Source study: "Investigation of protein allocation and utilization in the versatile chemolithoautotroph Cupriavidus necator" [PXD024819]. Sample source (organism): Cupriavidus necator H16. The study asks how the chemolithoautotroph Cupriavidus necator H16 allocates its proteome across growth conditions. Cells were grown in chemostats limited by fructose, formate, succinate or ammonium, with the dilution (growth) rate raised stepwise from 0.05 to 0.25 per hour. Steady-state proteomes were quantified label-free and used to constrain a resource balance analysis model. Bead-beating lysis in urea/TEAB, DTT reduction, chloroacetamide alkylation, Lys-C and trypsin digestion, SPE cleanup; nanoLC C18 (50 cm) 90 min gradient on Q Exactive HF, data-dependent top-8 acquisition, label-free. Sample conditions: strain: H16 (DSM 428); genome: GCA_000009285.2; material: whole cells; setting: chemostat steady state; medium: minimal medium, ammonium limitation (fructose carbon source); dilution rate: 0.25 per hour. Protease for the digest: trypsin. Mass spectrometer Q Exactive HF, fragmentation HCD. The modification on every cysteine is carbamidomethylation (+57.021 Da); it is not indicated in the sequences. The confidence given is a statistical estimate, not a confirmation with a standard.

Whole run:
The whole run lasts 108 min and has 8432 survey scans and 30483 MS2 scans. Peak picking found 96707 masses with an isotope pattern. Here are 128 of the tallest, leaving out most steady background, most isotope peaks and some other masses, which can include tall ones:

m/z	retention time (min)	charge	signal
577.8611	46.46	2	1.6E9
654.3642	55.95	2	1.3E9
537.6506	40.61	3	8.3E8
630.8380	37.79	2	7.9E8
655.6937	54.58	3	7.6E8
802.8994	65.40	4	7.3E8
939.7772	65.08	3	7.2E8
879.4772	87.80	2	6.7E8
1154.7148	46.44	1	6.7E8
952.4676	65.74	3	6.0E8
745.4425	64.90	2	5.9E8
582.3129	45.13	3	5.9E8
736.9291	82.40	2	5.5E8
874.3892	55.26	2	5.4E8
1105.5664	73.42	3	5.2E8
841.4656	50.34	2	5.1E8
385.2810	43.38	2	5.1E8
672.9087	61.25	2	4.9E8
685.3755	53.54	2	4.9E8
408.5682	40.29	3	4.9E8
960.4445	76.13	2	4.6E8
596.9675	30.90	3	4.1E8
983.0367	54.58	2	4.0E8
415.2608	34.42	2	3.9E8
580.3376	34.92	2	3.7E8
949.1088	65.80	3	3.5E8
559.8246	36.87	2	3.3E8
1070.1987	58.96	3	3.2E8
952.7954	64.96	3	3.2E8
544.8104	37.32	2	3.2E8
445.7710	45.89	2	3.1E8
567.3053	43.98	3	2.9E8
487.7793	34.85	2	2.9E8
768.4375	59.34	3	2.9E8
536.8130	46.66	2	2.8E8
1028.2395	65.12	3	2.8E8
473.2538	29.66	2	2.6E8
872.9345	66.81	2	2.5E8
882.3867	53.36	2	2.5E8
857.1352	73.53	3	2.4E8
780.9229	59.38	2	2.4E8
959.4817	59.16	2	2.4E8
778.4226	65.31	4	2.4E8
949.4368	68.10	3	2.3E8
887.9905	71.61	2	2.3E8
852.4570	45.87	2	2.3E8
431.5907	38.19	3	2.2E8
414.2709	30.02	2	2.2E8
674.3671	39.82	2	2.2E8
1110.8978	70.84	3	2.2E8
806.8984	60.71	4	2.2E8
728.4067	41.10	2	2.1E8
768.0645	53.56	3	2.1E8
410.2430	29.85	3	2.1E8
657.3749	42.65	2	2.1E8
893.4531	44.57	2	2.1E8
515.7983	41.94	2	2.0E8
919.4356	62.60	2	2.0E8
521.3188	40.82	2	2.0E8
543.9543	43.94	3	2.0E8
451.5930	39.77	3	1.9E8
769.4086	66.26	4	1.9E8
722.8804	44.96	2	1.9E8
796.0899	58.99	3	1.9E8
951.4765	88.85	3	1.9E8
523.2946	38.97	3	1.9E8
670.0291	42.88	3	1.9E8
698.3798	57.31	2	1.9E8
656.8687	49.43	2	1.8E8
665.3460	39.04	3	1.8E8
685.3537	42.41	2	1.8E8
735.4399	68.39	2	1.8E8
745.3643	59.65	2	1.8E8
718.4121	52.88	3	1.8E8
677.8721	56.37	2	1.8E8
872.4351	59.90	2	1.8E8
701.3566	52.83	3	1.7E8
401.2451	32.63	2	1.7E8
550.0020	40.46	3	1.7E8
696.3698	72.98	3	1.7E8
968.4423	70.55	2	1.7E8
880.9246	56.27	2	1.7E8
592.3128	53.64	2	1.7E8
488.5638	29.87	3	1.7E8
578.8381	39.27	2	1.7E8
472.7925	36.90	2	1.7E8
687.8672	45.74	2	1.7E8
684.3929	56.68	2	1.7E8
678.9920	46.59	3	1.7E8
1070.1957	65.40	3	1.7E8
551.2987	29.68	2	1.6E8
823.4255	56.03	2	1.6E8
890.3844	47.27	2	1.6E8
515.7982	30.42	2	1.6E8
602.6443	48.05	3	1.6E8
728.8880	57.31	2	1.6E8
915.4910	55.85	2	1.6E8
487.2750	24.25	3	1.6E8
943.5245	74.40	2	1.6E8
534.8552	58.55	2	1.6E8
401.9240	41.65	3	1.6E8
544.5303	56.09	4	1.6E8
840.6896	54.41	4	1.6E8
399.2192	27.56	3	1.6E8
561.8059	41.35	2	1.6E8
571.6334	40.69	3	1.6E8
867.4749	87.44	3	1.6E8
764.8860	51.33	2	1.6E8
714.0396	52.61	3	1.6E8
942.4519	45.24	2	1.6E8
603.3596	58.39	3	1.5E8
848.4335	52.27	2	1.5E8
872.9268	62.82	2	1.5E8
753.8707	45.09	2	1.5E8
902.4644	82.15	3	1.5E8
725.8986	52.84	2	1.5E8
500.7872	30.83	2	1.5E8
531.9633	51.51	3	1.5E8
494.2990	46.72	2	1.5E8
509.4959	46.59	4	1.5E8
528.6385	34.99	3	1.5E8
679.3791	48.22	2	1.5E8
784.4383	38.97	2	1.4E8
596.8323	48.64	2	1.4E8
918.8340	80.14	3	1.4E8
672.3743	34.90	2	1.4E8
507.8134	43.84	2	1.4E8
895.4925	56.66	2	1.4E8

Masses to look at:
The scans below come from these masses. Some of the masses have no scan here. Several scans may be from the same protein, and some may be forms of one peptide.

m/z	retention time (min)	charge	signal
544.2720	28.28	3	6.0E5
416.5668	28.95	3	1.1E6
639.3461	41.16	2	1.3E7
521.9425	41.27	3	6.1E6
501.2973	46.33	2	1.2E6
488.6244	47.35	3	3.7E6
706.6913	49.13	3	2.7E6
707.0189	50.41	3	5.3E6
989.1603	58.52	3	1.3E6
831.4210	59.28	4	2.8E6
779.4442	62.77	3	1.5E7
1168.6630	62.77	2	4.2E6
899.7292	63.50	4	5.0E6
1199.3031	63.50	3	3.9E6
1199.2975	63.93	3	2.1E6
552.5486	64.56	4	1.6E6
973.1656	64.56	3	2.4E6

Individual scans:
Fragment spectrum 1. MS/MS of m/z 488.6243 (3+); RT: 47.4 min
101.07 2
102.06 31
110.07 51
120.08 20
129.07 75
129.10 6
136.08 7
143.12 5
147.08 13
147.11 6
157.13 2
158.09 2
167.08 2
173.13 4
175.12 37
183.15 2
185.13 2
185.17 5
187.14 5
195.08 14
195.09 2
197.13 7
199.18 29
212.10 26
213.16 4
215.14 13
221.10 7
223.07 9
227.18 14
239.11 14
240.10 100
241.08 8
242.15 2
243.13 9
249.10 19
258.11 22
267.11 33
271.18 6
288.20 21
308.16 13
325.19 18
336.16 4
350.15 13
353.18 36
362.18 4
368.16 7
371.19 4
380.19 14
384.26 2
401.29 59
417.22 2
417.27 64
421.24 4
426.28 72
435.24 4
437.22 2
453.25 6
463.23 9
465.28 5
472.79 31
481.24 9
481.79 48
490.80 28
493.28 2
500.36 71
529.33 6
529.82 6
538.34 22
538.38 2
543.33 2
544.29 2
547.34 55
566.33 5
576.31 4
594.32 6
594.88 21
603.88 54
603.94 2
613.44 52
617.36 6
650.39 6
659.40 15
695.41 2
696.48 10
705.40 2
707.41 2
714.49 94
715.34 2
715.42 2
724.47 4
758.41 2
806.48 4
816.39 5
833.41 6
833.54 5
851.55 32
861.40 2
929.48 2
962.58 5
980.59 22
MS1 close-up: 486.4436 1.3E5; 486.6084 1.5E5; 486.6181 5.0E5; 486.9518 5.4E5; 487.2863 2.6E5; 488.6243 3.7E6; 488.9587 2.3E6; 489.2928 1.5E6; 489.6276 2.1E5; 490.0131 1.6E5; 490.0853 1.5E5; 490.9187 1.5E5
Leading candidate: EQLLEHTLVLIR, probability 99%
Annotated peaks:
175.12	y1 +R
288.20	y2 +I
401.29	y3 +L
500.36	y4 +V
613.44	y5 +L
714.49	y6 +T
851.55	y7 +H
426.28	y7(2+)
980.59	y8 +E
490.80	y8(2+)
547.34	y9(2+) +L
603.88	y10(2+) +L
258.11	b2 +EQ
371.19	b3 +L
158.09	y1-17
271.18	y2-17
384.26	y3-17
696.48	y6-18
833.54	y7-18
417.27	y7-18(2+)
962.58	y8-18
481.79	y8-18(2+)
538.34	y9-18(2+)
594.88	y10-18(2+)
659.40	y11-17(2+)
240.10	b2-18
241.08	b2-17
353.18	b3-18
833.41	b7-18
102.06	a1
185.17	int LV-28
187.14	int TL-28
197.13	int TL-18
199.18	int LL-28
213.16	int LV
215.14	int TL
221.10	int HT-18
227.18	int LL
239.11	int HT
242.15	int QL
243.13	int LE
249.10	int EH-18
267.11	int EH
350.15	int EHT-18
362.18	int LEH-18
368.16	int EHT
380.19	int LEH
481.24	int LEHT
493.28	int LLEH
101.07	imm(Q)
110.07	imm(H)

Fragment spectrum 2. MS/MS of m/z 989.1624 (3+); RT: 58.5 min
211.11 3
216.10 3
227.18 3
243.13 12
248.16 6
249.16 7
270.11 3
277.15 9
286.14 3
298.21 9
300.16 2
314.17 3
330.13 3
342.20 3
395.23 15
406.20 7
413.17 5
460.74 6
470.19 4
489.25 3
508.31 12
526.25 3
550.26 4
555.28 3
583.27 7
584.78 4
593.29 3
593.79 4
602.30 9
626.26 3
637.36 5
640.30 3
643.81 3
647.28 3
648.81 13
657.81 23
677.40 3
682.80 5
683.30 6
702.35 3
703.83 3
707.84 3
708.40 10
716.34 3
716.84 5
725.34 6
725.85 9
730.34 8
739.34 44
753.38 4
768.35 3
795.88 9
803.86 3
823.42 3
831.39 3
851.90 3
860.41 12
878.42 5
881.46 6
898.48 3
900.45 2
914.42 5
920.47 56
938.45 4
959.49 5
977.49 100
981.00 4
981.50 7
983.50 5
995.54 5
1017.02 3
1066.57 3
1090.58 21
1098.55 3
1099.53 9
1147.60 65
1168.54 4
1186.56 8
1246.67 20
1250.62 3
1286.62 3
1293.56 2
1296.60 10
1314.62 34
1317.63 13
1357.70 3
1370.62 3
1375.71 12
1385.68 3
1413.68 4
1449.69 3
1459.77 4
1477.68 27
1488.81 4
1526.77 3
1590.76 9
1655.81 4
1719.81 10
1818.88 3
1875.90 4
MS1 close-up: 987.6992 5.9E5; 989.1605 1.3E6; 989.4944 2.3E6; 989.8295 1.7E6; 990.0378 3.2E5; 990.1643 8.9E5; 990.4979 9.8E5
Leading candidate: ALLIEHGM[Oxidation]W[Dioxidation]SQYLEVGIGPDAEIFTK, probability 90%
Annotated peaks:
248.16	y2 +TK
395.23	y3 +F
508.31	y4 +I
637.36	y5 +E
708.40	y6 +A
823.42	y7 +D
920.47	y8 +P
460.74	y8(2+)
977.49	y9 +G
489.25	y9(2+)
1090.58	y10 +I
1147.60	y11 +G
1246.67	y12 +V
1375.71	y13 +E
1488.81	y14 +L
298.21	b3 +ALL
677.40	b6 +IEH
881.46	b8 +GM[Oxidation]
1099.53	b9 +W[Dioxidation]
550.26	b9(2+)
1186.56	b10 +S
593.79	b10(2+)
1314.62	b11 +Q
657.81	b11(2+)
1477.68	b12 +Y
739.34	b12(2+)
1590.76	b13 +L
795.88	b13(2+)
1719.81	b14 +E
860.41	b14(2+)
1818.88	b15 +V
1875.90	b16 +G
938.45	b16(2+)
959.49	y9-18
1357.70	y13-18
1168.54	b10-18
584.78	b10-18(2+)
1250.62	b11-64
1296.60	b11-18
648.81	b11-18(2+)
1413.68	b12-64
730.34	b12-18(2+)
1526.77	b13-64
1655.81	b14-64
1286.62	a11
1449.69	a12
216.10	int SQ
227.18	int LL
243.13	int IE
249.16	int YL-28
270.11	int GPD
277.15	int YL
286.14	int EVG
314.17	int AEI
342.20	int LEV
406.20	int YLE
413.17	int PDAE
526.25	int PDAEI

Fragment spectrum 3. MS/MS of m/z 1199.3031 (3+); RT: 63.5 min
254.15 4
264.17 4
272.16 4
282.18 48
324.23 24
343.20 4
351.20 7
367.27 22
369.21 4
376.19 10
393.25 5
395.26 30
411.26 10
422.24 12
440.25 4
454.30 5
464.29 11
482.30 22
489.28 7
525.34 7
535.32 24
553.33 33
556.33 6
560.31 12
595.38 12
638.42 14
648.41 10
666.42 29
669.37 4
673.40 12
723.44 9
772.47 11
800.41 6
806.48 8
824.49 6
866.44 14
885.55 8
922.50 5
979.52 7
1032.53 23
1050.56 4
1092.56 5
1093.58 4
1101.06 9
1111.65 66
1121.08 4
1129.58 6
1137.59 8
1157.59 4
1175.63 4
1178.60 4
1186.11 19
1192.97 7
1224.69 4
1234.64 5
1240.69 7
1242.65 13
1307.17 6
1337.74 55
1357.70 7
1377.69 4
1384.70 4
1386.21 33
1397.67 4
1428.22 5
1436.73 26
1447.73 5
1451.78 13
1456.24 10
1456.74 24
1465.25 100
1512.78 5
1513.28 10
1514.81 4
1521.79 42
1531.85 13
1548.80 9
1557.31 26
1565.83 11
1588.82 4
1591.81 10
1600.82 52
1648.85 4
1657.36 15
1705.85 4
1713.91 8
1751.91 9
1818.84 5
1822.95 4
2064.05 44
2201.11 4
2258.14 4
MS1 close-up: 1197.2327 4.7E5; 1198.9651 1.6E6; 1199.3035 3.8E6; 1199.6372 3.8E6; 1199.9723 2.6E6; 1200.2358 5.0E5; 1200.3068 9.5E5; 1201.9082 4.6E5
Leading candidate: APLLSALGTGTEIGLHPGSAWNNPEPEIVLAINSR as its M+1 isotope, probability 99%
Annotated peaks:
376.19	y3 +NSR
489.28	y4 +I
560.31	y5 +A
673.40	y6 +L
772.47	y7 +V
885.55	y8 +I
1111.65	y10 +PE
556.33	y10(2+)
1240.69	y11 +E
1337.74	y12 +P
669.37	y12(2+)
1451.78	y13 +N
1565.83	y14 +N
1751.91	y15 +W
1822.95	y16 +A
2064.05	y19 +PGS
1032.53	y19(2+)
2201.11	y20 +H
1101.06	y20(2+)
1157.59	y21(2+) +L
1186.11	y22(2+) +G
1307.17	y24(2+) +EI
1357.70	y25(2+) +T
1386.21	y26(2+) +G
1436.73	y27(2+) +T
1465.25	y28(2+) +G
1521.79	y29(2+) +L
1557.31	y30(2+) +A
1600.82	y31(2+) +S
1657.36	y32(2+) +L
1713.91	y33(2+) +L
282.18	b3 +APL
395.26	b4 +L
482.30	b5 +S
553.33	b6 +A
666.42	b7 +L
723.44	b8 +G
824.49	b9 +T
1224.69	b13
1531.85	b16 +GLH
922.50	b20(2+)
2258.14	b23 +WNN
1129.58	b23(2+)
1548.80	y14-17
1377.69	y26-17(2+)
1428.22	y27-17(2+)
1456.24	y28-18(2+)
1456.74	y28-17(2+)
1512.78	y29-18(2+)
1513.28	y29-17(2+)
1591.81	y31-18(2+)
1648.85	y32-17(2+)
264.17	b3-18
464.29	b5-18
535.32	b6-18
648.41	b7-18
806.48	b9-18
1093.58	b12-18
367.27	a4
454.30	a5
525.34	a6
638.42	a7
1192.97	precursor-18(3+)
254.15	int LSA-18
272.16	int LSA
324.23	int PLL
343.20	int ALGT
411.26	int PLLS
595.38	int PLLSAL

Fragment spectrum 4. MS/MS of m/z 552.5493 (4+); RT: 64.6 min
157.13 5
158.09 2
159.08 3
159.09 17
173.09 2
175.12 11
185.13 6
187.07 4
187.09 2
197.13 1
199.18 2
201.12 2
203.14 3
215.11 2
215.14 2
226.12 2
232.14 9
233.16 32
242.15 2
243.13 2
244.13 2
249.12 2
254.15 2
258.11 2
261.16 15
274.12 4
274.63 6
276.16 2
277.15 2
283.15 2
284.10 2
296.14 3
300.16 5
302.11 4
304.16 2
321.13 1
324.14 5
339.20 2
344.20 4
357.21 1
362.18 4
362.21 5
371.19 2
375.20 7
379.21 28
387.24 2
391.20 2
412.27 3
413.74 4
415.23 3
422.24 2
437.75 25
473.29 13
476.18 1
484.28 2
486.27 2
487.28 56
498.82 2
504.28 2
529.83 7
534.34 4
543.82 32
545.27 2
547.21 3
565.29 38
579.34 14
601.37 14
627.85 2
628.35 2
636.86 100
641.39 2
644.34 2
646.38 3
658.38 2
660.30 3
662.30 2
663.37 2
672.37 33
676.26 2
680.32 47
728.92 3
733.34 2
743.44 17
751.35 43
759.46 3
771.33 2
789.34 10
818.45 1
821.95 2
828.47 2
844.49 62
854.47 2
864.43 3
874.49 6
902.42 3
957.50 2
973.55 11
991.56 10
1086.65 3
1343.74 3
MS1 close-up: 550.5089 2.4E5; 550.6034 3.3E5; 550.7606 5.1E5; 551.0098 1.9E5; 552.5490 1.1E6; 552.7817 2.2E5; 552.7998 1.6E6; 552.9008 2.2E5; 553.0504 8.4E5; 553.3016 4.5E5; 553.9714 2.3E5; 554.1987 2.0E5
Leading candidate: LAARPHLDVIADALADWFGR, probability 99%
Annotated peaks:
175.12	y1 +R
232.14	y2 +G
379.21	y3 +F
565.29	y4 +W
283.15	y4(2+)
680.32	y5 +D
751.35	y6 +A
864.43	y7 +L
185.13	b2 +LA
412.27	b4 +AR
646.38	b6 +PH
759.46	b7 +L
874.49	b8 +D
437.75	b8(2+)
973.55	b9 +V
487.28	b9(2+)
1086.65	b10 +I
543.82	b10(2+)
579.34	b11(2+) +A
636.86	b12(2+) +D
1343.74	b13 +A
672.37	b13(2+)
728.92	b14(2+) +L
821.95	b16(2+) +AD
158.09	y1-17
215.11	y2-17
362.18	y3-17
274.63	y4-17(2+)
662.30	y5-18
733.34	y6-18
627.85	b12-18(2+)
663.37	b13-18(2+)
157.13	a2
159.08	int AD-28
187.07	int AD
258.11	int ADA
274.12	int DW-28
300.16	int IAD
302.11	int DW
371.19	int IADA
159.09	imm(W)
628.35	b12-18(2+) M+1

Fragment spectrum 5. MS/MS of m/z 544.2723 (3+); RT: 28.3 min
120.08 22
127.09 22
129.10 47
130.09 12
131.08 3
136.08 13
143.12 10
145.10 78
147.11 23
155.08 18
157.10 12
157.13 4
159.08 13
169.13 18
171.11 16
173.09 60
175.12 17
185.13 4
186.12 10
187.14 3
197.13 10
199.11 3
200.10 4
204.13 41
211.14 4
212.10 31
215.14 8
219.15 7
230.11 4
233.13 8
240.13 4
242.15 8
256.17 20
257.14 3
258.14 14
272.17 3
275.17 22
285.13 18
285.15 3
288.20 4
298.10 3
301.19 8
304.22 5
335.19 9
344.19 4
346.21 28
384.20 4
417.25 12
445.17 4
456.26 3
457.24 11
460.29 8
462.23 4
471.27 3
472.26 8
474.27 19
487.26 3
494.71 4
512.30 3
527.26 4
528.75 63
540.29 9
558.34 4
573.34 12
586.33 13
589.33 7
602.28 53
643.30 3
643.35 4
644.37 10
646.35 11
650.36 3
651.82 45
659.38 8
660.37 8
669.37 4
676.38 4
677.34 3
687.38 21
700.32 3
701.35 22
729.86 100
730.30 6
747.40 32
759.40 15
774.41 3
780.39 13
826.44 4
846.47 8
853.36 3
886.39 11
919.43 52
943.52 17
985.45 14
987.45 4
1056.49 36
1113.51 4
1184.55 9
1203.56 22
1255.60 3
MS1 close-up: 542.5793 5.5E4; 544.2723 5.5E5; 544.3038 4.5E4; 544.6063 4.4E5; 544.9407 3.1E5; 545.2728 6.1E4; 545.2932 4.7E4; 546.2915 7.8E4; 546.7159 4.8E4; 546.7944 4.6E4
Leading candidate: ATGVVFHCDAVQAAGK, probability 99%
Annotated peaks:
147.11	y1 +K
204.13	y2 +G
275.17	y3 +A
346.21	y4 +A
474.27	y5 +Q
573.34	y6 +V
644.37	y7 +A
759.40	y8 +D
919.43	y9 +C
1056.49	y10 +H
528.75	y10(2+)
1203.56	y11 +F
602.28	y11(2+)
651.82	y12(2+) +V
701.35	y13(2+) +V
729.86	y14(2+) +G
780.39	y15(2+) +T
173.09	b2 +AT
230.11	b3 +G
643.30	b12(2+)
129.10	y1-18
130.09	y1-17
186.12	y2-18
258.14	y3-17
457.24	y5-17
155.08	b2-18
212.10	b3-18
145.10	a2
131.08	int TG-28
143.12	int AV-28
157.10	int GV
159.08	int TG
171.11	int AV
200.10	int QA
256.17	int GVV
257.14	int FH-28
285.13	int FH
298.10	int HC
384.20	int VFH
445.17	int FHC
120.08	imm(F)

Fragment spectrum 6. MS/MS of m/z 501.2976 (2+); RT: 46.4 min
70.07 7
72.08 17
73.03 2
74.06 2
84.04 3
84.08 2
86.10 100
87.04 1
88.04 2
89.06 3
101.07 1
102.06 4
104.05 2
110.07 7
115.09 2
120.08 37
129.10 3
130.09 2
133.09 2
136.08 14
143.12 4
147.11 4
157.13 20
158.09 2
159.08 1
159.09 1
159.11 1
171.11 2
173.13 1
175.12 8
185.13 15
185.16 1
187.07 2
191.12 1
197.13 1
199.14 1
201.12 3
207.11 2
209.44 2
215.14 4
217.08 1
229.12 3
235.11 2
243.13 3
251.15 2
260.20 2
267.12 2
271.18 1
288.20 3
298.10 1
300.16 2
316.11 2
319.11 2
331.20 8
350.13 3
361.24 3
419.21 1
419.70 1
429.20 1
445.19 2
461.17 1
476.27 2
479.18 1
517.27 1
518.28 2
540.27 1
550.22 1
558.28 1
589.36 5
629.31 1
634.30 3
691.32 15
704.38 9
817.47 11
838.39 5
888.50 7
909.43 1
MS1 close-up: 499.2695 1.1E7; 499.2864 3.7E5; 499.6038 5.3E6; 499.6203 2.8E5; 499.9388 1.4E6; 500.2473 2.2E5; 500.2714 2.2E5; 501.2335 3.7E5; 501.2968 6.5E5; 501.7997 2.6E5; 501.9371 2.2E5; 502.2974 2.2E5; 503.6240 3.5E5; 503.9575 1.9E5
Leading candidate: IAIDLDTLK, probability 99%
Annotated peaks:
147.11	y1 +K
260.20	y2 +L
361.24	y3 +T
476.27	y4 +D
589.36	y5 +L
704.38	y6 +D
817.47	y7 +I
888.50	y8 +A
185.13	b2 +IA
129.10	y1-18
130.09	y1-17
157.13	a2
197.13	int TL-18
201.12	int ID-28
215.14	int TL
217.08	int DT
229.12	int ID
300.16	int AID
445.19	int DLDT
74.06	imm(T)
84.08	imm(K-17)
86.10	imm(L/I)
88.04	imm(D)

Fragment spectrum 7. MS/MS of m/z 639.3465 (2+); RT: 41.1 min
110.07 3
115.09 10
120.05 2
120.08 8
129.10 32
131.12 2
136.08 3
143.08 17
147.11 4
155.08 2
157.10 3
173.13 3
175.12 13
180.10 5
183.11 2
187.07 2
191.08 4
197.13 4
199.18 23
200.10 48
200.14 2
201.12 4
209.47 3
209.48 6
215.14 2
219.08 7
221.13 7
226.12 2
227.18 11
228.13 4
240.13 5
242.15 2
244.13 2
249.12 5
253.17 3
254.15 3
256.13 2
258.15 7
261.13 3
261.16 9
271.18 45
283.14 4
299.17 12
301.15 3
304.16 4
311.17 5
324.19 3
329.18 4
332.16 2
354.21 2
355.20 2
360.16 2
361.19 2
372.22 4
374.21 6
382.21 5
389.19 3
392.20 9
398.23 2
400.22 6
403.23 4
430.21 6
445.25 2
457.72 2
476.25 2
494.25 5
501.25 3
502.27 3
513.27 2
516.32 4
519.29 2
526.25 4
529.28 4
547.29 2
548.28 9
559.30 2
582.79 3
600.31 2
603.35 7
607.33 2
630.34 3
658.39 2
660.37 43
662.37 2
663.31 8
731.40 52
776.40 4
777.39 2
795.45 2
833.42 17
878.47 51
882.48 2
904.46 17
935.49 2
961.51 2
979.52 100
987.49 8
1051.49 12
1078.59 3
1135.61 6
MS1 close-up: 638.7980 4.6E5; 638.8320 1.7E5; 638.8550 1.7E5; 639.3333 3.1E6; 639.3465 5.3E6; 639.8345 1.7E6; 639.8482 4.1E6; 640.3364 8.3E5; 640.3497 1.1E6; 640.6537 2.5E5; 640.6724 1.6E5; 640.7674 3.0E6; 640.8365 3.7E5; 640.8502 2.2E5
Leading candidate: AAGVTFAGSLVER, probability 99%
Annotated peaks:
175.12	y1 +R
304.16	y2 +E
403.23	y3 +V
516.32	y4 +L
603.35	y5 +S
660.37	y6 +G
731.40	y7 +A
878.47	y8 +F
979.52	y9 +T
1078.59	y10 +V
1135.61	y11 +G
143.08	b2 +AA
200.10	b3 +G
299.17	b4 +V
400.22	b5 +T
547.29	b6 +F
961.51	y9-18
559.30	y11-18(2+)
382.21	b5-18
529.28	b6-18
600.31	b7-18
115.09	a2
271.18	a4
372.22	a5
519.29	a6
630.34	precursor-18(2+)
129.10	int GV-28
157.10	int GV
173.13	int VT-28
183.11	int VT-18
201.12	int VT
221.13	int TF-28
228.13	int AGV
240.13	int GVT-18
249.12	int TF
258.15	int GVT
329.18	int AGVT
120.08	imm(F)

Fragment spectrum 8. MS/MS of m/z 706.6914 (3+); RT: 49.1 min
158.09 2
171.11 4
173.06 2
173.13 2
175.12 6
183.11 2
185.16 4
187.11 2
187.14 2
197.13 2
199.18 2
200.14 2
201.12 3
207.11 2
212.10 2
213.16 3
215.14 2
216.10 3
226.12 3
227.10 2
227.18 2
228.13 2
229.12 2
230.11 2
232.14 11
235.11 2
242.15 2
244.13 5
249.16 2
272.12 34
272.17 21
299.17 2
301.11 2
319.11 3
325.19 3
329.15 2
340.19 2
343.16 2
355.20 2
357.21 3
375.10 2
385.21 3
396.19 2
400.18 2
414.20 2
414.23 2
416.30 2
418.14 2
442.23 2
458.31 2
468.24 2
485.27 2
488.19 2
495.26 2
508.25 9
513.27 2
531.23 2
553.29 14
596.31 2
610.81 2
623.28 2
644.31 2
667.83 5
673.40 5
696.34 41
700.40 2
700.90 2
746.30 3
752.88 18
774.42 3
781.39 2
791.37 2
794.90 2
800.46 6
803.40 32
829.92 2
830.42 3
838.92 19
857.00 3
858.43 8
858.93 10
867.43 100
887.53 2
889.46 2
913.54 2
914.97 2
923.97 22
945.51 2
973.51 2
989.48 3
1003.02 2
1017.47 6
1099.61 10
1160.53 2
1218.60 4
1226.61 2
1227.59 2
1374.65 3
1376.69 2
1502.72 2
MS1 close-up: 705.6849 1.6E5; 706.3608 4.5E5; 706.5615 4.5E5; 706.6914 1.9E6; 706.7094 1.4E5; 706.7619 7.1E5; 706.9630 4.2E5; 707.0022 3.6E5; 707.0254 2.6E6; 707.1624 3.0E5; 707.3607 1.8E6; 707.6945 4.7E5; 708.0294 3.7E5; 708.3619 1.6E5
Leading candidate: GDVLGATLGNDVNLRDFEGR, probability 99%
Annotated peaks:
175.12	y1 +R
232.14	y2 +G
508.25	y4 +FE
623.28	y5 +D
553.29	y9(2+)
610.81	y10(2+) +D
667.83	y11(2+) +N
696.34	y12(2+) +G
752.88	y13(2+) +L
803.40	y14(2+) +T
838.92	y15(2+) +A
867.43	y16(2+) +G
923.97	y17(2+) +L
973.51	y18(2+) +V
173.06	b2 +GD
272.12	b3 +V
385.21	b4 +L
442.23	b5 +G
513.27	b6 +A
1226.61	b13
158.09	y1-17
989.48	y8-17
1374.65	y12-17
794.90	y14-17(2+)
829.92	y15-18(2+)
830.42	y15-17(2+)
858.43	y16-18(2+)
858.93	y16-17(2+)
914.97	y17-18(2+)
495.26	b6-18
596.31	b7-18
244.13	a3
357.21	a4
414.23	a5
485.27	a6
171.11	int LG
185.16	int VL-28
187.14	int TL-28
197.13	int TL-18
200.14	int NL-28
212.10	int GAT-18
213.16	int VL
215.14	int TL
228.13	int NL
230.11	int GAT
242.15	int LGA
329.15	int NDV
400.18	int LGND

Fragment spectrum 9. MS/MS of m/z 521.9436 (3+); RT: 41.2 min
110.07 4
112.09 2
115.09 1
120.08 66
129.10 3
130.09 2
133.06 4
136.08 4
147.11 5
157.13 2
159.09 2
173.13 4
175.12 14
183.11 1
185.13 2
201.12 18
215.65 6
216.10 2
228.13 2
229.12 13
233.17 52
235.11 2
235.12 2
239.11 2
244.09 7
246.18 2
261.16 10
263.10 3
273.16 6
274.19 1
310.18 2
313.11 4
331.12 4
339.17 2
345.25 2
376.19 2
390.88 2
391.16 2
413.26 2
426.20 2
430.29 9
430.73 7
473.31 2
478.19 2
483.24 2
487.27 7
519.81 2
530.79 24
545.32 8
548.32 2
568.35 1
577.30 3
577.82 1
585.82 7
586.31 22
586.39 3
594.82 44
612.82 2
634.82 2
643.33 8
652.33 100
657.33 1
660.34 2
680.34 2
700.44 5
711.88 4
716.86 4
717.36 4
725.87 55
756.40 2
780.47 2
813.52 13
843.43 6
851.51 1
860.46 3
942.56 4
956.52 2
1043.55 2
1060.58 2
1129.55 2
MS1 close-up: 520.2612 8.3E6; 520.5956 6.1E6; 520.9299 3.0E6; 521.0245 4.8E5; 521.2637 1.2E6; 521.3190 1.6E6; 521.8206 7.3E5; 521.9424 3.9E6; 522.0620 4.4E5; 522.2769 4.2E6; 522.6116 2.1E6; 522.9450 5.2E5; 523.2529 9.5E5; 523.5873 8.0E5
Leading candidate: LFDQSLSLDDVRR, probability 99%
Annotated peaks:
175.12	y1 +R
430.29	y3 +VR
215.65	y3(2+)
545.32	y4 +D
273.16	y4(2+)
660.34	y5 +D
860.46	y7 +SL
430.73	y7(2+)
487.27	y8(2+) +L
1060.58	y9 +S
530.79	y9(2+)
594.82	y10(2+) +Q
652.33	y11(2+) +D
725.87	y12(2+) +F
261.16	b2 +LF
376.19	b3 +D
413.26	y3-17
756.40	y6-17
843.43	y7-17
956.52	y8-17
1043.55	y9-17
585.82	y10-18(2+)
586.31	y10-17(2+)
716.86	y12-18(2+)
717.36	y12-17(2+)
233.17	a2
173.13	int SL-28
183.11	int SL-18
201.12	int SL
216.10	int QS
229.12	int LD
235.11	int FD-28
244.09	int DQ
263.10	int FD
313.11	int DQS-18
331.12	int DQS
391.16	int FDQ
478.19	int FDQS
112.09	imm(R-17)
120.08	imm(F)

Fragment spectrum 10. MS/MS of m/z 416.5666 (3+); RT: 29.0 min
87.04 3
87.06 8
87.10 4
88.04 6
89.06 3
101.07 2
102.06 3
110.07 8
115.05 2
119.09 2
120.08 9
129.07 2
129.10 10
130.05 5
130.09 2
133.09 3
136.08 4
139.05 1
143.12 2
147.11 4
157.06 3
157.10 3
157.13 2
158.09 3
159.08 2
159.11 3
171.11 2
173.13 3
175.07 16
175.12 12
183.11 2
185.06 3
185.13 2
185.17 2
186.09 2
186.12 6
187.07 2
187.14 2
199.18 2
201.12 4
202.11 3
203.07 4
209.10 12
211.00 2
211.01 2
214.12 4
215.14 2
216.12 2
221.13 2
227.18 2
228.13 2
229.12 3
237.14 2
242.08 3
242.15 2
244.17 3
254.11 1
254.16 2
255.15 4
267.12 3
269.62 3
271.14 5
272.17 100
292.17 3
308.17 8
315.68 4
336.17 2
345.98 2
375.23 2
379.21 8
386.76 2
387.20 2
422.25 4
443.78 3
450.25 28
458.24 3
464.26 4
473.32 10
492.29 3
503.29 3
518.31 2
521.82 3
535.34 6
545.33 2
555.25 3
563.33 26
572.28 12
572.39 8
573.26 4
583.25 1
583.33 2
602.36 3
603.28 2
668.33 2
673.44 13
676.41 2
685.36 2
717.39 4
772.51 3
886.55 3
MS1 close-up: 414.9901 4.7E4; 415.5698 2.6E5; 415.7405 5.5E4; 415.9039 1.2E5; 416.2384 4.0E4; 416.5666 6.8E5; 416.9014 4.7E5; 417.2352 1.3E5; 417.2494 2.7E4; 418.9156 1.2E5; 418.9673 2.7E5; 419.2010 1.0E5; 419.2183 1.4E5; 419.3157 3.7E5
Leading candidate: AHVAALLNADPR, probability 99%
Annotated peaks:
175.12	y1 +R
272.17	y2 +P
387.20	y3 +D
458.24	y4 +A
572.28	y5 +N
685.36	y6 +L
209.10	b2 +AH
308.17	b3 +V
379.21	b4 +A
450.25	b5 +A
563.33	b6 +L
676.41	b7 +L
158.09	y1-17
254.16	y2-18
255.15	y2-17
555.25	y5-17
668.33	y6-17
422.25	b9-18(2+)
535.34	a6
143.12	int VA-28
157.13	int AL-28
159.08	int AD-28
171.11	int VA
185.13	int AL
186.09	int NA
187.07	int AD
199.18	int LL-28
227.18	int LL
228.13	int LN
237.14	int HV
242.15	int VAA
87.06	imm(N)
88.04	imm(D)
110.07	imm(H)
Apparently also in the isolation window: DSGVNVTVGLRK, 3+, precursor 415.57. Ions: y1 147.11, b2 203.07, y4 473.32, y5 572.39, y6 673.44, y7 772.51, y8 886.55

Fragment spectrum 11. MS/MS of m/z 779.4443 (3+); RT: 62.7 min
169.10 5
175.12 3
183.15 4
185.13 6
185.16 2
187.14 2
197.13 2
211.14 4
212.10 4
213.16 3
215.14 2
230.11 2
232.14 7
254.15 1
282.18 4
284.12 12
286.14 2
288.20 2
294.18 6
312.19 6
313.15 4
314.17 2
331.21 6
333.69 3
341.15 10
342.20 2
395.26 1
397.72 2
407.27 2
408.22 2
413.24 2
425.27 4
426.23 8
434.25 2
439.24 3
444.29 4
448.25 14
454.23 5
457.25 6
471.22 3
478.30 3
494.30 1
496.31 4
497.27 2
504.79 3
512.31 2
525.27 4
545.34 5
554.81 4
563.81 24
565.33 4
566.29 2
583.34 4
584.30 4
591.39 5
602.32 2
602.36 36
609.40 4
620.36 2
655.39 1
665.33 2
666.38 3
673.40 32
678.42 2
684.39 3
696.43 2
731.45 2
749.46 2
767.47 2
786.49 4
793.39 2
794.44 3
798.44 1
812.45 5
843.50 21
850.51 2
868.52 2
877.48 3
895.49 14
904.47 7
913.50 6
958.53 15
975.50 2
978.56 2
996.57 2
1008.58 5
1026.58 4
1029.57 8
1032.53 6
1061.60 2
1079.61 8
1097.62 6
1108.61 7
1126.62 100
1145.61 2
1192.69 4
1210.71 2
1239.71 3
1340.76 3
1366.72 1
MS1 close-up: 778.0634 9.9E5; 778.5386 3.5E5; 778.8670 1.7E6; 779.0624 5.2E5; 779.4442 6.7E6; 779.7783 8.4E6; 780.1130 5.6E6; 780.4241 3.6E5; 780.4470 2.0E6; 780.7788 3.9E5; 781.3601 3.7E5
Leading candidate: ALPLTLSATQTLPADGLAGTLVGR, probability 99%
Annotated peaks:
175.12	y1 +R
232.14	y2 +G
331.21	y3 +V
444.29	y4 +L
545.34	y5 +T
602.36	y6 +G
673.40	y7 +A
786.49	y8 +L
843.50	y9 +G
958.53	y10 +D
1029.57	y11 +A
1126.62	y12 +P
563.81	y12(2+)
1239.71	y13 +L
620.36	y13(2+)
1340.76	y14 +T
185.13	b2 +AL
282.18	b3 +P
395.26	b4 +L
496.31	b5 +T
609.40	b6 +L
696.43	b7 +S
767.47	b8 +A
868.52	b9 +T
996.57	b10 +Q
1097.62	b11 +T
1210.71	b12 +L
655.39	y7-18
1108.61	y12-18
554.81	y12-18(2+)
478.30	b5-18
591.39	b6-18
678.42	b7-18
749.46	b8-18
850.51	b9-18
978.56	b10-18
1079.61	b11-18
1192.69	b12-18
169.10	int PA
183.15	int LP-28
185.16	int LV-28
187.14	int LT-28
197.13	int LT-18
211.14	int LP
212.10	int TQ-18
213.16	int LV
215.14	int LT
230.11	int TQ
284.12	int PAD
286.14	int DGL
294.18	int PLT-18
312.19	int PLT
341.15	int PADG
425.27	int LPLT
454.23	int PADGL
512.31	int PLTLS
525.27	int PADGLA
583.34	int PLTLSA

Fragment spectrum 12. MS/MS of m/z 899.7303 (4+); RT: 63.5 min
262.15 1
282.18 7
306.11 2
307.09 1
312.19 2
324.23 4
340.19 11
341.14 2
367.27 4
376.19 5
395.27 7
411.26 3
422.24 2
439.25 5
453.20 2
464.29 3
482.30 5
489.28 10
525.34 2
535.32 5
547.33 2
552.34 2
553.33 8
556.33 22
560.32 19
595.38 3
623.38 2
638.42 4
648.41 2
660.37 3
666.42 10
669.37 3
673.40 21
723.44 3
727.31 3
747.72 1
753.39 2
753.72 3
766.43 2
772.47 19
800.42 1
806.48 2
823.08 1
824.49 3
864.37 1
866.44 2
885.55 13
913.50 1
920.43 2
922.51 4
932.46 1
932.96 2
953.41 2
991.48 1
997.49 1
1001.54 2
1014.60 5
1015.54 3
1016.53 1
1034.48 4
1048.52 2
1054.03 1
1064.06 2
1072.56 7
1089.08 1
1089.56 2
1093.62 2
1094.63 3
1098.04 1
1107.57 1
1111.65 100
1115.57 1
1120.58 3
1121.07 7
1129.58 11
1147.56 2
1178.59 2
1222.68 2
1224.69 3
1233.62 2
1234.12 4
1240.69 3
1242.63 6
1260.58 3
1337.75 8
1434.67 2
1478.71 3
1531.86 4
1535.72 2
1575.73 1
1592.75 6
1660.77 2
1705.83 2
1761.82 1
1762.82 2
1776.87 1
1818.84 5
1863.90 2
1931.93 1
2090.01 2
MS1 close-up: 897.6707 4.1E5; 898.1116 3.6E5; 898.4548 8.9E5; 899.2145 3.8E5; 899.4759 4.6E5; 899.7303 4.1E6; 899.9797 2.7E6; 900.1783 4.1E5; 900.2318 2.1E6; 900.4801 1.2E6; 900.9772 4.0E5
Leading candidate: APLLSALGTGTEIGLHPGSAWNNPEPEIVLAINSR as its M+1 isotope, probability 99%
Annotated peaks:
262.15	y2 +SR
376.19	y3 +N
489.28	y4 +I
560.32	y5 +A
673.40	y6 +L
772.47	y7 +V
885.55	y8 +I
1014.60	y9 +E
1111.65	y10 +P
556.33	y10(2+)
1240.69	y11 +E
1337.75	y12 +P
669.37	y12(2+)
282.18	b3 +APL
395.27	b4 +L
482.30	b5 +S
553.33	b6 +A
666.42	b7 +L
723.44	b8 +G
824.49	b9 +T
1224.69	b13
1531.86	b16 +GLH
766.43	b16(2+)
922.51	b20(2+)
1015.54	b21(2+) +W
1072.56	b22(2+) +N
1129.58	b23(2+) +N
1242.63	b25(2+) +PE
1222.68	y11-18
660.37	y12-18(2+)
464.29	b5-18
535.32	b6-18
648.41	b7-18
806.48	b9-18
913.50	b20-18(2+)
1120.58	b23-18(2+)
1121.07	b23-17(2+)
1233.62	b25-18(2+)
1234.12	b25-17(2+)
367.27	a4
525.34	a6
638.42	a7
324.23	int PLL
340.19	int PEI
341.14	int NPE
411.26	int PLLS
439.25	int PEIV
552.34	int PEIVL
595.38	int PLLSAL
623.38	int PEIVLA

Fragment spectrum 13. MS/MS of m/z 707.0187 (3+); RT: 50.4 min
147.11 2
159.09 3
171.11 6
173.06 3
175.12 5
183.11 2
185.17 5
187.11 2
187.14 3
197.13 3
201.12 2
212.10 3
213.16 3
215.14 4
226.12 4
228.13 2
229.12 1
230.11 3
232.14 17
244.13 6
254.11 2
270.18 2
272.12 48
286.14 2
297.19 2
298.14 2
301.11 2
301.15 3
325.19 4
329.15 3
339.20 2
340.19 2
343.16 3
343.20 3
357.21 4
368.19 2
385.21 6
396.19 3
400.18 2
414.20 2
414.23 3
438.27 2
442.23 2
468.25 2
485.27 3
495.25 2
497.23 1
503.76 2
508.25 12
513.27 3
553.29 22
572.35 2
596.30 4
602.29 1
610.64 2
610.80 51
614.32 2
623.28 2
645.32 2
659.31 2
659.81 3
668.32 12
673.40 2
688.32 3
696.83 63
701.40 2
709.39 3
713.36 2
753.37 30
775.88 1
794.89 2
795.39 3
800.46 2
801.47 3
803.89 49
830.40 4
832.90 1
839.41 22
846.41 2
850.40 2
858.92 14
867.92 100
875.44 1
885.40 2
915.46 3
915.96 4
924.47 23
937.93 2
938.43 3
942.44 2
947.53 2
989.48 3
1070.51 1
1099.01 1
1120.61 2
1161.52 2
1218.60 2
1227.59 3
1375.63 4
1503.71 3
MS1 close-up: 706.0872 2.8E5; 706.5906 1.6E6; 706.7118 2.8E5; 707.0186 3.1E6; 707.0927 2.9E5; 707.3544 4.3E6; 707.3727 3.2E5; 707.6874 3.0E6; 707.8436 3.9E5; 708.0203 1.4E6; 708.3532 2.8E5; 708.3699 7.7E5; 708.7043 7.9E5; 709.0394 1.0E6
Relative to scan 8, this peptide measures about 0.98 Da heavier. Shared peaks include that scan's b5, b6, y1, y2, y4, y5, y9(2+) and y10(2+). Moved by the same mass, divided by the ion's charge: scan 8's b13 to 1227.59, y11(2+) to 668.32, y12(2+) to 696.83, y13(2+) to 753.37, y14(2+) to 803.89.
Leading candidate: GDVLGATLGN[Deamidated]DVNLRDFEGR, probability 99%
Annotated peaks:
175.12	y1 +R
232.14	y2 +G
508.25	y4 +FE
623.28	y5 +D
503.76	y8(2+) +NLR
553.29	y9(2+) +V
610.80	y10(2+) +D
668.32	y11(2+) +N[Deamidated]
696.83	y12(2+) +G
753.37	y13(2+) +L
803.89	y14(2+) +T
839.41	y15(2+) +A
867.92	y16(2+) +G
924.47	y17(2+) +L
173.06	b2 +GD
272.12	b3 +V
385.21	b4 +L
442.23	b5 +G
513.27	b6 +A
614.32	b7 +T
1227.59	b13
875.44	y7-17
989.48	y8-17
602.29	y10-17(2+)
659.31	y11-18(2+)
659.81	y11-17(2+)
1375.63	y12-17
688.32	y12-17(2+)
794.89	y14-18(2+)
795.39	y14-17(2+)
830.40	y15-18(2+)
858.92	y16-18(2+)
915.46	y17-18(2+)
915.96	y17-17(2+)
254.11	b3-18
495.25	b6-18
596.30	b7-18
709.39	b8-18
244.13	a3
357.21	a4
414.23	a5
485.27	a6
171.11	int LG
185.17	int VL-28
187.14	int TL-28
197.13	int TL-18
212.10	int GAT-18
213.16	int VL
215.14	int TL
228.13	int NL
230.11	int GAT
270.18	int VLG
286.14	int LGN[Deamidated]
329.15	int DVN
343.20	int LGAT

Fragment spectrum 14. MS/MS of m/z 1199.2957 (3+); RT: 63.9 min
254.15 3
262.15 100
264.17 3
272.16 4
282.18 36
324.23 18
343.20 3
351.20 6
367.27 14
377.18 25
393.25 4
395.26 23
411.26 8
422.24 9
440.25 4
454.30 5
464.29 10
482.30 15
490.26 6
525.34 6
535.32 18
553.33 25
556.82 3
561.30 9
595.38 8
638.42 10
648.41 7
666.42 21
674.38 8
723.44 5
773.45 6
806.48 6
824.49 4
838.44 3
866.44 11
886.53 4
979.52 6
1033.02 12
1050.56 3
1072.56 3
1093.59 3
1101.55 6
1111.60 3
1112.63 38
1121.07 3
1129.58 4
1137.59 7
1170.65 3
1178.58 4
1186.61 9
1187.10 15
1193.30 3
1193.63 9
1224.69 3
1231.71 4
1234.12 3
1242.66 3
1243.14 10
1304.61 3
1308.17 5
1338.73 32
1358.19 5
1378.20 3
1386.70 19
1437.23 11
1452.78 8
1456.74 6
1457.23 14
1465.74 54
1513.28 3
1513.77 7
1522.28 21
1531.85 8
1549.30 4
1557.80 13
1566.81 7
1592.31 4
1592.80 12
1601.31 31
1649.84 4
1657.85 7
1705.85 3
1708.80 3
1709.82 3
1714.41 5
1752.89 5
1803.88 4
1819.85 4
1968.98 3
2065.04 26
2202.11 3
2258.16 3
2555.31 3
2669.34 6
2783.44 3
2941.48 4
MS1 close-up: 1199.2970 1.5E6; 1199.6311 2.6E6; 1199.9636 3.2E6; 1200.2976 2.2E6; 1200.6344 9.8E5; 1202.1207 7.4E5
Leading candidate: APLLSALGTGTEIGLHPGSAWNNPEPEIVLAIN[Deamidated]SR, probability 99%
Annotated peaks:
262.15	y2 +SR
377.18	y3 +N[Deamidated]
490.26	y4 +I
561.30	y5 +A
674.38	y6 +L
773.45	y7 +V
886.53	y8 +I
1112.63	y10 +PE
556.82	y10(2+)
1338.73	y12 +PE
1452.78	y13 +N
1566.81	y14 +N
1752.89	y15 +W
2065.04	y19
1033.02	y19(2+)
2202.11	y20 +H
1101.55	y20(2+)
1186.61	y22(2+) +GL
1243.14	y23(2+) +I
1358.19	y25(2+) +TE
1386.70	y26(2+) +G
1437.23	y27(2+) +T
1465.74	y28(2+) +G
1522.28	y29(2+) +L
1557.80	y30(2+) +A
1601.31	y31(2+) +S
1657.85	y32(2+) +L
1714.41	y33(2+) +L
282.18	b3 +APL
395.26	b4 +L
482.30	b5 +S
553.33	b6 +A
666.42	b7 +L
723.44	b8 +G
824.49	b9 +T
1111.60	b12 +GTE
1224.69	b13 +I
1531.85	b16 +GLH
1072.56	b22(2+)
2258.16	b23 +N
1129.58	b23(2+)
1378.20	y26-17(2+)
1456.74	y28-18(2+)
1457.23	y28-17(2+)
1513.28	y29-18(2+)
1513.77	y29-17(2+)
1549.30	y30-17(2+)
1592.31	y31-18(2+)
1592.80	y31-17(2+)
264.17	b3-18
464.29	b5-18
535.32	b6-18
648.41	b7-18
806.48	b9-18
1093.59	b12-18
1121.07	b23-17(2+)
1234.12	b25-17(2+)
367.27	a4
454.30	a5
525.34	a6
638.42	a7
1193.30	precursor-18(3+)
1193.63	precursor-17(3+)
254.15	int LSA-18
272.16	int LSA
324.23	int PLL
343.20	int ALGT
411.26	int PLLS
595.38	int PLLSAL
1187.10	y22(2+) M+1

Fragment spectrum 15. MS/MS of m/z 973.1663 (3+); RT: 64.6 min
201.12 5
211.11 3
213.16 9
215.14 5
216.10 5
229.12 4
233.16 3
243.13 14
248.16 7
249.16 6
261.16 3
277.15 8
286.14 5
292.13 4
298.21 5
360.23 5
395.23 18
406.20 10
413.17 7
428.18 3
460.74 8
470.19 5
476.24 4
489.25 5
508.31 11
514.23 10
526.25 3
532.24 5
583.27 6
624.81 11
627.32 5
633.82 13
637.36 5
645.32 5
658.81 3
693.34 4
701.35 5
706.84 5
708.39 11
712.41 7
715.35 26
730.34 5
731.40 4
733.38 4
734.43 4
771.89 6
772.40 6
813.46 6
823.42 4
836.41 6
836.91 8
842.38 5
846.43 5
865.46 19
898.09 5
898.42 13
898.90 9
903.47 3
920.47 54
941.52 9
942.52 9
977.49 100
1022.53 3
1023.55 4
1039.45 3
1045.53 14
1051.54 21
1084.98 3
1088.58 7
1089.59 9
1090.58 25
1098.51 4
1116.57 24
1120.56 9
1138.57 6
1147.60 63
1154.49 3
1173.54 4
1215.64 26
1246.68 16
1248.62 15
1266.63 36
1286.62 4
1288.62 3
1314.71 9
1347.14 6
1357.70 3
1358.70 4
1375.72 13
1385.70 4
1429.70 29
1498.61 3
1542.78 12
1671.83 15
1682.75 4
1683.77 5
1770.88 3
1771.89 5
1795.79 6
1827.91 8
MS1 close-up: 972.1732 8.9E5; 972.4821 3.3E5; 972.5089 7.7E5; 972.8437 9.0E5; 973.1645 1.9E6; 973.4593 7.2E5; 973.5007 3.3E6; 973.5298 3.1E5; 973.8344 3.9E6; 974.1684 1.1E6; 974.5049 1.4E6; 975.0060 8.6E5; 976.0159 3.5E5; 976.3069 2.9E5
Against scan 2, the neutral mass is about 47.99 Da lighter. Recurring here: scan 2's y8, y8(2+), y9, y9(2+), y10, y11, y12 and y13. Shifted by that mass, divided by the ion's charge: scan 2's b9 to 1051.54, b10 to 1138.57, b11 to 1266.63, b11(2+) to 633.82, b12 to 1429.70.
Leading candidate: ALLIEHGMWSQYLEVGIGPDAEIFTK, probability 99%
Annotated peaks:
248.16	y2 +TK
395.23	y3 +F
508.31	y4 +I
637.36	y5 +E
708.39	y6 +A
823.42	y7 +D
920.47	y8 +P
460.74	y8(2+)
977.49	y9 +G
489.25	y9(2+)
1090.58	y10 +I
1147.60	y11 +G
1246.68	y12 +V
1375.72	y13 +E
298.21	b3 +ALL
865.46	b8
1051.54	b9 +W
1138.57	b10 +S
1266.63	b11 +Q
633.82	b11(2+)
1429.70	b12 +Y
715.35	b12(2+)
1542.78	b13 +L
771.89	b13(2+)
1671.83	b14 +E
836.41	b14(2+)
1770.88	b15 +V
1827.91	b16 +G
1357.70	y13-18
1120.56	b10-18
1248.62	b11-18
624.81	b11-18(2+)
706.84	b12-17(2+)
201.12	int EV-28
211.11	int EV-18
215.14	int IE-28
216.10	int SQ
229.12	int EV
233.16	int IF-28
243.13	int IE
249.16	int YL-28
261.16	int IF
277.15	int YL
286.14	int EVG
292.13	int QY
406.20	int YLE
413.17	int PDAE
526.25	int PDAEI
772.40	b13(2+) M+1
836.91	b14(2+) M+1
1358.70	y13-18 M+1
1771.89	b15 M+1

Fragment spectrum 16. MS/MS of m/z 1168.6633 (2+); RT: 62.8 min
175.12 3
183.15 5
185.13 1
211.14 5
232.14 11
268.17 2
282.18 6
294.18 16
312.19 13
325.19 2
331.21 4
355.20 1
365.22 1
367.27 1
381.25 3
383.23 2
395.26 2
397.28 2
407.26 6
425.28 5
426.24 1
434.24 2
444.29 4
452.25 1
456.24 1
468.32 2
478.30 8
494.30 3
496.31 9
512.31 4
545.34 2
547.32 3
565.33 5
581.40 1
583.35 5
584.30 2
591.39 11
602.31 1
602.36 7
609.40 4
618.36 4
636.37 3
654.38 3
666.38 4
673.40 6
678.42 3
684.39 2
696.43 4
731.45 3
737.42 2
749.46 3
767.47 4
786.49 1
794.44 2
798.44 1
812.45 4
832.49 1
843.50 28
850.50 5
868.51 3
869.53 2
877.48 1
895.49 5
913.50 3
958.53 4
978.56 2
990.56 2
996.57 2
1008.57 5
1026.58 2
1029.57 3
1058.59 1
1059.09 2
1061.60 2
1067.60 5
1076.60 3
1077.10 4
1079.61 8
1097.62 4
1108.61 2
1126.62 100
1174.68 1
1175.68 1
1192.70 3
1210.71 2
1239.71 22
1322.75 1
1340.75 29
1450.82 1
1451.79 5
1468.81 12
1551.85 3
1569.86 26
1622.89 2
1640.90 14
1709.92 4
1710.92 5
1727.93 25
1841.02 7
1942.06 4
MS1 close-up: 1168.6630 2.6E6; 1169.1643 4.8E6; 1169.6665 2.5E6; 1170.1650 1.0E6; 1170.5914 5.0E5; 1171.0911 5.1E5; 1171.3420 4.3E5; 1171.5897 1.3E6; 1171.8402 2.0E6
Same neutral mass as scan 11, in a different charge state and at about the same time. Recurring here: scan 11's y6, y7, y9, y10, y11, y12, y13 and y14.
Leading candidate: ALPLTLSATQTLPADGLAGTLVGR, probability 99%
Annotated peaks:
175.12	y1 +R
232.14	y2 +G
331.21	y3 +V
444.29	y4 +L
545.34	y5 +T
602.36	y6 +G
673.40	y7 +A
843.50	y9 +GL
958.53	y10 +D
1029.57	y11 +A
1126.62	y12 +P
1239.71	y13 +L
1340.75	y14 +T
1468.81	y15 +Q
1569.86	y16 +T
1640.90	y17 +A
1727.93	y18 +S
1841.02	y19 +L
1942.06	y20 +T
1076.60	y22(2+) +PL
185.13	b2 +AL
282.18	b3 +P
395.26	b4 +L
496.31	b5 +T
609.40	b6 +L
696.43	b7 +S
767.47	b8 +A
868.51	b9 +T
996.57	b10 +Q
1097.62	b11 +T
1210.71	b12 +L
1108.61	y12-18
1322.75	y14-18
1451.79	y15-17
1551.85	y16-18
1622.89	y17-18
1709.92	y18-18
1710.92	y18-17
1067.60	y22-18(2+)
478.30	b5-18
591.39	b6-18
678.42	b7-18
749.46	b8-18
850.50	b9-18
978.56	b10-18
1079.61	b11-18
1192.70	b12-18
367.27	a4
468.32	a5
581.40	a6
183.15	int LP-28
211.14	int LP
294.18	int PLT-18
312.19	int PLT
383.23	int TLPA
425.28	int LPLT
512.31	int PLTLS
583.35	int PLTLSA
1077.10	y22(2+) M+1

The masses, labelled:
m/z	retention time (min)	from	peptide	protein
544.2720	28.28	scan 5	ATGVVFHCDAVQAAGK	iscS
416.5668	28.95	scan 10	AHVAALLNADPR	iscS
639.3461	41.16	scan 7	AAGVTFAGSLVER	Fumarylacetoacetate hydrolase (Q0K4F0)
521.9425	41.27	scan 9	LFDQSLSLDDVRR	Fumarylacetoacetate hydrolase (Q0K4F0)
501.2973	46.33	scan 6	IAIDLDTLK	iscS
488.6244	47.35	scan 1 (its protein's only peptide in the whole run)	EQLLEHTLVLIR	Transcriptional regulator (Q0K224) (rests on one peptide)
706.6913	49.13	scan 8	GDVLGATLGNDVNLRDFEGR	Fumarylacetoacetate hydrolase (Q0K4F0)
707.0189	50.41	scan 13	GDVLGATLGN[Deamidated]DVNLRDFEGR	Fumarylacetoacetate hydrolase (Q0K4F0)
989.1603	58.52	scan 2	ALLIEHGM[Oxidation]W[Dioxidation]SQYLEVGIGPDAEIFTK	Fumarylacetoacetate hydrolase (Q0K4F0)
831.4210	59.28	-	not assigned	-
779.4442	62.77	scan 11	ALPLTLSATQTLPADGLAGTLVGR	Fumarylacetoacetate hydrolase (Q0K4F0)
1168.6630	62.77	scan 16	ALPLTLSATQTLPADGLAGTLVGR	Fumarylacetoacetate hydrolase (Q0K4F0)
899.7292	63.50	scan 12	APLLSALGTGTEIGLHPGSAWNNPEPEIVLAINSR as its M+1 isotope	Fumarylacetoacetate hydrolase (Q0K4F0)
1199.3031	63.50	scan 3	APLLSALGTGTEIGLHPGSAWNNPEPEIVLAINSR as its M+1 isotope	Fumarylacetoacetate hydrolase (Q0K4F0)
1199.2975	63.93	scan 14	APLLSALGTGTEIGLHPGSAWNNPEPEIVLAIN[Deamidated]SR	Fumarylacetoacetate hydrolase (Q0K4F0)
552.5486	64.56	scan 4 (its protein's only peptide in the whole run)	LAARPHLDVIADALADWFGR	TetR/AcrR family transcriptional regulator (Q0K284) (rests on one peptide)
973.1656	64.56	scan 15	ALLIEHGMWSQYLEVGIGPDAEIFTK	Fumarylacetoacetate hydrolase (Q0K4F0)

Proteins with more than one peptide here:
- Scans 2, 3, 7, 8, 9, 11, 12, 13, 14, 15 and 16: 6 peptides of Fumarylacetoacetate hydrolase (H16_B0324, Q0K4F0). These scans cover residues 2-25, 112-124, 167-247 and 270-282 of its 399 residues.
- Scans 5, 6 and 10: 3 peptides of Cysteine desulfurase IscS (iscS, Q0K3Y3). These scans cover residues 59-70 and 175-199 of its 407 residues.